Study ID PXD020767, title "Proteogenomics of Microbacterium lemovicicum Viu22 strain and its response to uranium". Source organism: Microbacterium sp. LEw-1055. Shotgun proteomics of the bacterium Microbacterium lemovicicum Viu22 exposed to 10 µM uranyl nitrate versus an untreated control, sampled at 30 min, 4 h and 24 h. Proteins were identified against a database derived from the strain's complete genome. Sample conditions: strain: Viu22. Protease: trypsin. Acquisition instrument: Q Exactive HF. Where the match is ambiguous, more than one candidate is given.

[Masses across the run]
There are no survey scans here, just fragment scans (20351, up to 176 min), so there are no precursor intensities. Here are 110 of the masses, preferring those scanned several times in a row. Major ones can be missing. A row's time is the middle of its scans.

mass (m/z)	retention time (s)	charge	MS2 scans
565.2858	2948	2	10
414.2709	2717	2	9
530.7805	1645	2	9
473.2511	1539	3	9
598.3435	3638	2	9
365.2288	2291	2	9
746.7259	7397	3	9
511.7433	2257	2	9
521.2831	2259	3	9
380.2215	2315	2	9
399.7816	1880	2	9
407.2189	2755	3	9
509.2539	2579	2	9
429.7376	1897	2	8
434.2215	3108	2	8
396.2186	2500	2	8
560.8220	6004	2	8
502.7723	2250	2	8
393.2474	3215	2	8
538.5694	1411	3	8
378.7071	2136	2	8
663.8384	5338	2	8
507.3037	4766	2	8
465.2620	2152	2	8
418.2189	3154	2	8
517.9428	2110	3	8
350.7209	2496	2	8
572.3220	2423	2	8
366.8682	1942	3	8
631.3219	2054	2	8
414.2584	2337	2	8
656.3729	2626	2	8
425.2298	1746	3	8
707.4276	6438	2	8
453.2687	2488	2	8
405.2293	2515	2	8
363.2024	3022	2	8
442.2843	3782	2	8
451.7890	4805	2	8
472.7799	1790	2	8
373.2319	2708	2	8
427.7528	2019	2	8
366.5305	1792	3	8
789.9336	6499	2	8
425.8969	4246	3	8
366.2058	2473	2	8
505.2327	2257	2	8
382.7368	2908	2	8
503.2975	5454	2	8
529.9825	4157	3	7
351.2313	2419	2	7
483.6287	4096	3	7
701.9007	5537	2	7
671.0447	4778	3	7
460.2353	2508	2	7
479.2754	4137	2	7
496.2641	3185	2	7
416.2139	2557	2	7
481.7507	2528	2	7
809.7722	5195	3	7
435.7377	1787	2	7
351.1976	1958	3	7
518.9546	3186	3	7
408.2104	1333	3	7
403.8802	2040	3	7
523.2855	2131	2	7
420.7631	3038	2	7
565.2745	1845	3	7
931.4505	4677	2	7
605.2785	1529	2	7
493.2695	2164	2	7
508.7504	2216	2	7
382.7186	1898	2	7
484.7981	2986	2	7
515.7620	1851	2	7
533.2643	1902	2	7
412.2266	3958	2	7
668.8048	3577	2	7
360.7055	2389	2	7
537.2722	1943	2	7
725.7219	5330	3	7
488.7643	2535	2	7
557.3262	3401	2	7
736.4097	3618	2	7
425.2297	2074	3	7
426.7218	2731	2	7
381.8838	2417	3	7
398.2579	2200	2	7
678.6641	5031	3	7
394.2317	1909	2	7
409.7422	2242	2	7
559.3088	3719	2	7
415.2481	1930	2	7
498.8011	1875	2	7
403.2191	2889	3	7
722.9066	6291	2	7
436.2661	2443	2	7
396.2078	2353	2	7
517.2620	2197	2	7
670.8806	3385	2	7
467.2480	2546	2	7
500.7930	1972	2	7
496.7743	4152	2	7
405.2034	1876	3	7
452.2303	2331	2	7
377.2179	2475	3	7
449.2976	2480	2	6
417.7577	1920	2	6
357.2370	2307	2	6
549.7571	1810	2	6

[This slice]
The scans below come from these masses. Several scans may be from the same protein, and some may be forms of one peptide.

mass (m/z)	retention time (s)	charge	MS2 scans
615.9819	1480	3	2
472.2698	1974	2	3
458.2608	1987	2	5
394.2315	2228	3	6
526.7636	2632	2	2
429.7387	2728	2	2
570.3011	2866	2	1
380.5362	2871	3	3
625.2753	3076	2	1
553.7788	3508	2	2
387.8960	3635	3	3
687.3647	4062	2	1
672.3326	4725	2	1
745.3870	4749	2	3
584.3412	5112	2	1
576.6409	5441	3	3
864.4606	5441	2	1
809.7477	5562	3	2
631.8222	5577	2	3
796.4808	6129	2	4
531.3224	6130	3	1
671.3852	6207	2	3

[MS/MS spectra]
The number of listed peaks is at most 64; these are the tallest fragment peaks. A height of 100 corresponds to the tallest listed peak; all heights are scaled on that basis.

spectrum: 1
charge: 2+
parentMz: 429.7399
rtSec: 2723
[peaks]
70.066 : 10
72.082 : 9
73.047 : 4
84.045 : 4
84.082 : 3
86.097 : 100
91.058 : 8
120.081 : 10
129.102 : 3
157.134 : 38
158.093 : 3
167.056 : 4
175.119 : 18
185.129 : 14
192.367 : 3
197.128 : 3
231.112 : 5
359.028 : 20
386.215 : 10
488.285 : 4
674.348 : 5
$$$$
Suggested sequence: not identified

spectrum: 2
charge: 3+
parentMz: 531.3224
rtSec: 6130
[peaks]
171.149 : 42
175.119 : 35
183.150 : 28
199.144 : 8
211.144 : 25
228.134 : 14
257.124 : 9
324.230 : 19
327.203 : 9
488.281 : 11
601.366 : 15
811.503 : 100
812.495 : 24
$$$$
Suggested sequence: VVGGLQQVPLLLAER 0.90
Peak annotations: 171.149 a2 | 175.119 y1 | 183.150 internal PL-CO | 199.144 b2 | 211.144 internal PL | 228.134 internal QV | 257.124 internal QQ | 324.230 internal PLL | 327.203 internal VGGL | 488.281 y4 | 601.366 y5 | 811.503 y7

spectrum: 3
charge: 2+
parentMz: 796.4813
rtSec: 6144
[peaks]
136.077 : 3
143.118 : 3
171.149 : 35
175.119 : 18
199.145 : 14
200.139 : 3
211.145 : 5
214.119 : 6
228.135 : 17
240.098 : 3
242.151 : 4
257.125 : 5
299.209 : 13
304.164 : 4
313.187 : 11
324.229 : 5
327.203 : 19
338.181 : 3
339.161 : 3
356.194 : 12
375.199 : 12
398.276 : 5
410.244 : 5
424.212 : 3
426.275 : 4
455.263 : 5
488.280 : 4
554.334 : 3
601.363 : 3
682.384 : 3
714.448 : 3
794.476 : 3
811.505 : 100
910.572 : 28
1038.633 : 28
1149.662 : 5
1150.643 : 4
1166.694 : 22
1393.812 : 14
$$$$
The same neutral mass as scan 2, at another charge and at about the same time. Recurring here: scan 2's b2, y1, y4, y5 and y7.
Suggested sequence: VVGGLQQVPLLLAER 0.99
Peak annotations: 171.149 a2 | 175.119 y1 | 199.145 b2 | 200.139 internal QV-CO | 211.145 internal PL | 214.119 internal VGG | 228.135 internal QV | 242.151 internal LQ | 257.125 internal QQ | 304.164 y2 | 313.187 b4 | 324.229 internal PLL | 327.203 internal VGGL | 356.194 internal QQV | 375.199 y3 | 398.276 a5 | 426.275 b5 | 488.280 y4 | 554.334 b6 | 601.363 y5 | 682.384 b7 | 714.448 y6 | 794.476 y7-NH3 | 811.505 y7 | 910.572 y8 | 1038.633 y9 | 1149.662 y10-NH3 | 1166.694 y10 | 1393.812 y13

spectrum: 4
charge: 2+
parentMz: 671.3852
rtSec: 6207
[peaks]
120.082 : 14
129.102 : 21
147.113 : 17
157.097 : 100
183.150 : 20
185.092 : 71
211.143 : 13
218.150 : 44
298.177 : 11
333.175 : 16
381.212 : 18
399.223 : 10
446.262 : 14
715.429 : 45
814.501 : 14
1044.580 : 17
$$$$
Suggested sequence: SPLTEVGVLLDAK 0.99
Source protein: Multidrug ABC transporter ATP-binding protein (MTE01_24370, A0A4Y3QMZ7, Microbacterium testaceum)
Peak annotations: 129.102 y1-H2O | 147.113 y1 | 157.097 a2 | 183.150 internal PL-CO | 185.092 b2 | 211.143 internal PL | 218.150 y2 | 298.177 b3 | 333.175 y3 | 381.212 b4-H2O | 399.223 b4 | 446.262 y4 | 715.429 y7 | 814.501 y8 | 1044.580 y10

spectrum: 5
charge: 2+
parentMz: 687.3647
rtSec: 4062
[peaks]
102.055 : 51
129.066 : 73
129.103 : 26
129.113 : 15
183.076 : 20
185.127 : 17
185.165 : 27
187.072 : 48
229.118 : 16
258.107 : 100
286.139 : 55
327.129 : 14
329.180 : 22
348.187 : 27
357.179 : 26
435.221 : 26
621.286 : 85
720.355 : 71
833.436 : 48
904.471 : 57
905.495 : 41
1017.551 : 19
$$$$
Suggested sequence: AGEVLAIVGESGSGK 0.99
Source protein: ABC transporter ATP-binding protein (MTE01_19290, A0A4Y3QL68, Microbacterium testaceum)
Peak annotations: 102.055 imm. E | 129.066 b2 | 129.103 y1-H2O | 185.127 internal LA | 187.072 internal GE | 229.118 internal EV | 258.107 b3 | 286.139 internal GEV | 329.180 a4 | 348.187 y4 | 357.179 b4 | 435.221 y5 | 621.286 y7 | 720.355 y8 | 833.436 y9 | 904.471 y10 | 1017.551 y11

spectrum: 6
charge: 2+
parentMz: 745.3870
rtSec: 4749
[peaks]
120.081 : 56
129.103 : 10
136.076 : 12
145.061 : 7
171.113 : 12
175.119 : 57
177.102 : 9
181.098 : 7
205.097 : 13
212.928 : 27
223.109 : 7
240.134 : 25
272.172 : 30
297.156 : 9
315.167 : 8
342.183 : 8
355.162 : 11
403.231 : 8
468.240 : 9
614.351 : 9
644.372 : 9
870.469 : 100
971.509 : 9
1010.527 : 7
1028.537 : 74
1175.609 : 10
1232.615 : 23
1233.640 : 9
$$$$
Suggested sequence: GSLGFGTPEQIVER 0.99
Peak annotations: 120.081 imm. F | 145.061 b2 | 171.113 internal LG | 175.119 y1 | 177.102 internal GF-CO | 205.097 internal GF | 240.134 b3-H2O | 297.156 b4-H2O | 315.167 b4 | 355.162 internal PEQ | 403.231 y3 | 644.372 y5 | 870.469 y7 | 971.509 y8 | 1010.527 y9-H2O | 1028.537 y9 | 1175.609 y10 | 1232.615 y11

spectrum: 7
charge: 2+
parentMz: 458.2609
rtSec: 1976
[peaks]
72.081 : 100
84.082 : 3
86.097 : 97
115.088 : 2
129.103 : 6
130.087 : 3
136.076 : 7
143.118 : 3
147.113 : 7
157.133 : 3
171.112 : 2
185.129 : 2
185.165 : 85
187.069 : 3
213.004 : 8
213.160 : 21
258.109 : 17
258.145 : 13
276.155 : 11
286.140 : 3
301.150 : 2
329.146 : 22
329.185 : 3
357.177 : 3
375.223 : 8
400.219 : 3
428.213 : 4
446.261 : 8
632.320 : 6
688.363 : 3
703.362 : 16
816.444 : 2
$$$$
Suggested sequence: VLAADAVEK 0.99
Peak annotations: 72.081 imm. V | 84.082 imm. K-NH3 | 86.097 imm. L/I | 129.103 y1-H2O | 130.087 y1-NH3 | 143.118 internal AV-CO | 147.113 y1 | 157.133 internal LA-CO | 171.112 internal AV | 185.129 internal LA | 185.165 a2 | 187.069 internal AD | 213.160 b2 | 258.109 internal AAD | 258.145 y2-H2O | 276.155 y2 | 286.140 internal DAV | 329.146 internal AADA | 357.177 internal ADAV | 375.223 y3 | 446.261 y4 | 632.320 y6 | 703.362 y7 | 816.444 y8

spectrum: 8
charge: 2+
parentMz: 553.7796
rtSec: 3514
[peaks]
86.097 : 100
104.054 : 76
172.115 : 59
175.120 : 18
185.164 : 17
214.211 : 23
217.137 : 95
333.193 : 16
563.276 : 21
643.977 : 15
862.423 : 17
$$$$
Suggested sequence: MLDALTESAR 0.90
Peak annotations: 86.097 imm. L/I | 104.054 imm. M | 175.120 y1 | 217.137 a2 | 333.193 y3 | 563.276 y5 | 862.423 y8

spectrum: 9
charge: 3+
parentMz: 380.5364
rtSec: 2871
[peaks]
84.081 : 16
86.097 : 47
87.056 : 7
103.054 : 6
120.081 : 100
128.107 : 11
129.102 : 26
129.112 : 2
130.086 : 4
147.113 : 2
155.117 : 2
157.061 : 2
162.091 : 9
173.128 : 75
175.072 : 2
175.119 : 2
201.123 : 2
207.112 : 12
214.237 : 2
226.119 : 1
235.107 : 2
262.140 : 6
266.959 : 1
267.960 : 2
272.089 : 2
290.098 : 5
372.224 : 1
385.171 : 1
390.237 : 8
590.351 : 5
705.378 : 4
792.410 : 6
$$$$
Suggested sequence: SIFSDSIKDK 0.95
Peak annotations: 84.081 imm. K-NH3 | 86.097 imm. L/I | 120.081 imm. F | 129.102 y1-H2O | 130.086 y1-NH3 | 147.113 y1 | 173.128 a2 | 201.123 b2 | 207.112 internal FS-CO | 235.107 internal FS | 262.140 y2 | 272.089 internal SDS-H2O | 290.098 internal SDS | 372.224 y3-H2O | 390.237 y3 | 590.351 y5 | 705.378 y6 | 792.410 y7

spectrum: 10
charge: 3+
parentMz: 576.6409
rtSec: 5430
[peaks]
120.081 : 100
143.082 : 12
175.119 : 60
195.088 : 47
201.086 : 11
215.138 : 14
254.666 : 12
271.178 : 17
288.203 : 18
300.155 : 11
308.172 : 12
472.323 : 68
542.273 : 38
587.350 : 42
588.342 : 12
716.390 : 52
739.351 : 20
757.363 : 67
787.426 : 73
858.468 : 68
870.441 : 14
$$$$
Suggested sequence: HGISFASGLAAEDALLR 0.99
Peak annotations: 120.081 imm. F | 143.082 internal AA | 175.119 y1 | 195.088 b2 | 201.086 internal AE | 271.178 y2-NH3 | 288.203 y2 | 300.155 internal DAL | 308.172 b3 | 472.323 y4 | 542.273 b5 | 587.350 y5 | 716.390 y6 | 739.351 b8-H2O | 757.363 b8 | 787.426 y7 | 858.468 y8 | 870.441 b9

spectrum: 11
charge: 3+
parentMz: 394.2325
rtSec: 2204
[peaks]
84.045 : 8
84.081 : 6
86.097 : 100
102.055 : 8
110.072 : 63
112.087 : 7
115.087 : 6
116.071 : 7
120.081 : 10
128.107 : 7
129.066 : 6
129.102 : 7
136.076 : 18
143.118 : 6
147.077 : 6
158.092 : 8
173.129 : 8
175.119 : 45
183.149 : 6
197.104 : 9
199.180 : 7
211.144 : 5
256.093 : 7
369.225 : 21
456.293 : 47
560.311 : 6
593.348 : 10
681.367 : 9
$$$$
Suggested sequence: no confident match

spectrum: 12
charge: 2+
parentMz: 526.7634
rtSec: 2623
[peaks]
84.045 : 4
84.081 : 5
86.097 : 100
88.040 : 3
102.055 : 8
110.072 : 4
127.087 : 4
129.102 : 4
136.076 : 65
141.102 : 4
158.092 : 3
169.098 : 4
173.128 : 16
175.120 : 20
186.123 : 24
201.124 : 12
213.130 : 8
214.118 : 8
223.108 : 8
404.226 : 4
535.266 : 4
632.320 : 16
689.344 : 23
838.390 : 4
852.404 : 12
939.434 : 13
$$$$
Suggested sequence: ISYGPMTQR 0.99
Peak annotations: 84.045 imm. Q-NH3 | 86.097 imm. L/I | 136.076 imm. Y | 158.092 y1-NH3 | 173.128 a2 | 175.120 y1 | 201.124 b2 | 404.226 y3 | 535.266 y4 | 632.320 y5 | 689.344 y6 | 852.404 y7 | 939.434 y8

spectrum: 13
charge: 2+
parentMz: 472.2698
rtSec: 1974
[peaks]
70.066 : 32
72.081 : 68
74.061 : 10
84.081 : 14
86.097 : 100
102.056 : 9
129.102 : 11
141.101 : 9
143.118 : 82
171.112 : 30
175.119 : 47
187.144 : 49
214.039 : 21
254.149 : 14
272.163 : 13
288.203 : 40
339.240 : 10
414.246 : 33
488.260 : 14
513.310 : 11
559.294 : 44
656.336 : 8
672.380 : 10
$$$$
Suggested sequence: GLTIAQQGR 0.99
Peak annotations: 74.061 imm. T | 86.097 imm. L/I | 143.118 a2 | 171.112 b2 | 175.119 y1 | 254.149 b3-H2O | 272.163 b3 | 488.260 y4 | 559.294 y5 | 672.380 y6

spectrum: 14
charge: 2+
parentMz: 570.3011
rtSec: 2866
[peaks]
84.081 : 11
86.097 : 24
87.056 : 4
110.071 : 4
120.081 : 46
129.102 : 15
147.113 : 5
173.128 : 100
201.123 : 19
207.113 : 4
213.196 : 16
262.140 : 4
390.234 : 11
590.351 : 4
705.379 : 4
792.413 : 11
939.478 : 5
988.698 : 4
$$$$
Same neutral mass as scan 9, in a different charge state and at about the same time. Recurring here: scan 9's b2, y1, y2, y3, y5, y6 and y7.
Suggested sequence: SIFSDSIKDK 0.95; SIYADSIKDK 0.05
Peak annotations for the leading candidate: 84.081 imm. K-NH3 | 86.097 imm. L/I | 120.081 imm. F | 129.102 y1-H2O | 147.113 y1 | 173.128 a2 | 201.123 b2 | 262.140 y2 | 390.234 y3 | 590.351 y5 | 705.379 y6 | 792.413 y7 | 939.478 y8

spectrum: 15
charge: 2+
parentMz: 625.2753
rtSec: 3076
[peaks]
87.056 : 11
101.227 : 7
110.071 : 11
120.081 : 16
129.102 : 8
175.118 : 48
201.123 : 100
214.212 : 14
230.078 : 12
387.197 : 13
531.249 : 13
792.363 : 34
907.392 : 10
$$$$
Suggested sequence: DLNDGGFGSPDR 0.90
Peak annotations: 87.056 imm. N | 120.081 imm. F | 175.118 y1 | 201.123 a2 | 230.078 internal ND | 387.197 y3 | 531.249 y5 | 792.363 y8 | 907.392 y9

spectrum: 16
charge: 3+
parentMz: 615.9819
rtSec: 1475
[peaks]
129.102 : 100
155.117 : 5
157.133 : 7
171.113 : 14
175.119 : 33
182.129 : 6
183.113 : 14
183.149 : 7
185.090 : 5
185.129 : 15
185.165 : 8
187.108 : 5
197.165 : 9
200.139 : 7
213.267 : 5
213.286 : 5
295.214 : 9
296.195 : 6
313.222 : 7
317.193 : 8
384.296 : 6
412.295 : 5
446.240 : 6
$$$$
Suggested sequence: KALVSPTSSDEEREAAR 0.90
Peak annotations: 175.119 y1 | 182.129 b2-H2O | 183.113 b2-NH3 | 200.139 b2 | 295.214 b3-H2O | 296.195 b3-NH3 | 313.222 b3 | 317.193 y3 | 384.296 a4 | 412.295 b4 | 446.240 y4

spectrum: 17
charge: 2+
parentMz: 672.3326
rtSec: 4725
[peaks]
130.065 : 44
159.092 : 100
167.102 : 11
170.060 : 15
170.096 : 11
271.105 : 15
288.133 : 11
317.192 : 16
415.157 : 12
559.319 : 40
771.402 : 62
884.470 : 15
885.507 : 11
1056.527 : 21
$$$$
Suggested sequence: WTGDLPDIEAAR 0.90
Peak annotations: 159.092 imm. W | 288.133 b2 | 317.192 y3 | 559.319 y5 | 771.402 y7 | 1056.527 y10

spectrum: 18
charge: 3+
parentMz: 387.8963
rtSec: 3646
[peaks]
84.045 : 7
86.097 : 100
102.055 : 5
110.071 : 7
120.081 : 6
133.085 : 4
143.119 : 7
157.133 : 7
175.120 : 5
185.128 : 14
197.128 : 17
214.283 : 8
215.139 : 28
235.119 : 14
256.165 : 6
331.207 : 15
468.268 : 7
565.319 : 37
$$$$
Suggested sequence: ELLAAVPHVGR 0.90
Source protein: ABC transporter ATP-binding protein (MTE01_19290, A0A4Y3QL68, Microbacterium testaceum)
Peak annotations: 84.045 imm. E-H2O | 86.097 imm. L/I | 102.055 a1 | 110.071 imm. H | 157.133 internal LA-CO | 175.120 y1 | 185.128 internal LA | 197.128 internal VP | 215.139 a2 | 235.119 internal PH | 256.165 internal LAA | 331.207 y3 | 468.268 y4 | 565.319 y5

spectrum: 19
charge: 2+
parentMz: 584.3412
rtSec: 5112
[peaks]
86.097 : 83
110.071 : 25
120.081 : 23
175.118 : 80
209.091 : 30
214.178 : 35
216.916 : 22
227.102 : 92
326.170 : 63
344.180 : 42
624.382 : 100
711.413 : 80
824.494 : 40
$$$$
Suggested sequence: (+42.01)-TTVLSPAPALR 0.90
Peak annotations: 86.097 imm. L/I | 175.118 y1 | 227.102 b2-H2O | 326.170 b3-H2O | 344.180 b3 | 624.382 y6 | 711.413 y7 | 824.494 y8

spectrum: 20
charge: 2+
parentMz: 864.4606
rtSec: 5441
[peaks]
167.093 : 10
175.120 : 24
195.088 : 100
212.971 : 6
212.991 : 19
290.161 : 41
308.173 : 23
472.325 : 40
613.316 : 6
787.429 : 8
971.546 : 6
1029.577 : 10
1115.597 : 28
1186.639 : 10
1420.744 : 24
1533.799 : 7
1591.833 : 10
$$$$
Same neutral mass as scan 10, at another charge and at about the same time. Recurring here: that scan's b2, b3, y1, y4 and y7.
Suggested sequence: HGISFASGLAAEDALLR 0.99
Peak annotations: 167.093 a2 | 175.120 y1 | 195.088 b2 | 290.161 b3-H2O | 308.173 b3 | 472.325 y4 | 613.316 b6 | 787.429 y7 | 971.546 y9 | 1115.597 y11 | 1186.639 y12 | 1420.744 y14

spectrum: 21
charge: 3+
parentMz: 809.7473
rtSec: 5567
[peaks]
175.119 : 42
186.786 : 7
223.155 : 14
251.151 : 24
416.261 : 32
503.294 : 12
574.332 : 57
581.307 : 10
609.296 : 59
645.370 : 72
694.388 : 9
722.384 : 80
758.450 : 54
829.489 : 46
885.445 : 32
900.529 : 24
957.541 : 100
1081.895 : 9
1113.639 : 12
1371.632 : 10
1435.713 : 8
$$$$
Suggested sequence: HIDTAAIYGNEEGVGAAIAASGLAR 0.99
Peak annotations: 175.119 y1 | 223.155 a2 | 251.151 b2 | 416.261 y4 | 503.294 y5 | 574.332 y6 | 581.307 a6 | 609.296 b6 | 645.370 y7 | 694.388 a7 | 722.384 b7 | 758.450 y8 | 829.489 y9 | 885.445 b8 | 900.529 y10 | 957.541 y11 | 1113.639 y13 | 1371.632 b13

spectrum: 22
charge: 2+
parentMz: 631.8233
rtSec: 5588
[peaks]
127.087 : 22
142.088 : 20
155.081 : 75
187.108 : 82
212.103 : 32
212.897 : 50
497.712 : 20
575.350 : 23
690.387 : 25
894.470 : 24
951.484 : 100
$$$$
Suggested sequence: DVPGGFDLSSLR 0.90
Peak annotations: 127.087 internal PG-CO | 155.081 internal PG | 187.108 a2 | 212.103 internal PGG | 575.350 y5 | 690.387 y6 | 894.470 y8 | 951.484 y9

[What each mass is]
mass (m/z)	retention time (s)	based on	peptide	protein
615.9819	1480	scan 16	KALVSPTSSDEEREAAR	-
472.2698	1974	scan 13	GLTIAQQGR	-
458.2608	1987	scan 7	VLAADAVEK	-
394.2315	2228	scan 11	not assigned	-
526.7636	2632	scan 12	ISYGPMTQR	-
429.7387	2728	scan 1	not assigned	-
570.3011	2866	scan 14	SIFSDSIKDK	-
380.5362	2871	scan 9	SIFSDSIKDK	-
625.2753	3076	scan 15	DLNDGGFGSPDR	-
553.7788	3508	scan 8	MLDALTESAR	-
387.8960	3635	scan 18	ELLAAVPHVGR	ABC transporter ATP-binding protein (A0A4Y3QL68)
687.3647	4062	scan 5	AGEVLAIVGESGSGK	ABC transporter ATP-binding protein (A0A4Y3QL68)
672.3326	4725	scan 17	WTGDLPDIEAAR	-
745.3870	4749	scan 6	GSLGFGTPEQIVER	-
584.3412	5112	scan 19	(+42.01)-TTVLSPAPALR	-
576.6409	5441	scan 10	HGISFASGLAAEDALLR	-
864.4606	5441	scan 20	HGISFASGLAAEDALLR	-
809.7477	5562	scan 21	HIDTAAIYGNEEGVGAAIAASGLAR	-
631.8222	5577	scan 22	DVPGGFDLSSLR	-
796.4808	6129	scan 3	VVGGLQQVPLLLAER	-
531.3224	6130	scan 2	VVGGLQQVPLLLAER	-
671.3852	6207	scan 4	SPLTEVGVLLDAK	Multidrug ABC transporter ATP-binding protein (A0A4Y3QMZ7)

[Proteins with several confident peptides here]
- Scans 5 and 18: 2 peptides of ABC transporter ATP-binding protein (MTE01_19290, A0A4Y3QL68, Microbacterium testaceum). These scans cover residues 37-51 and 261-271 of its 563 residues.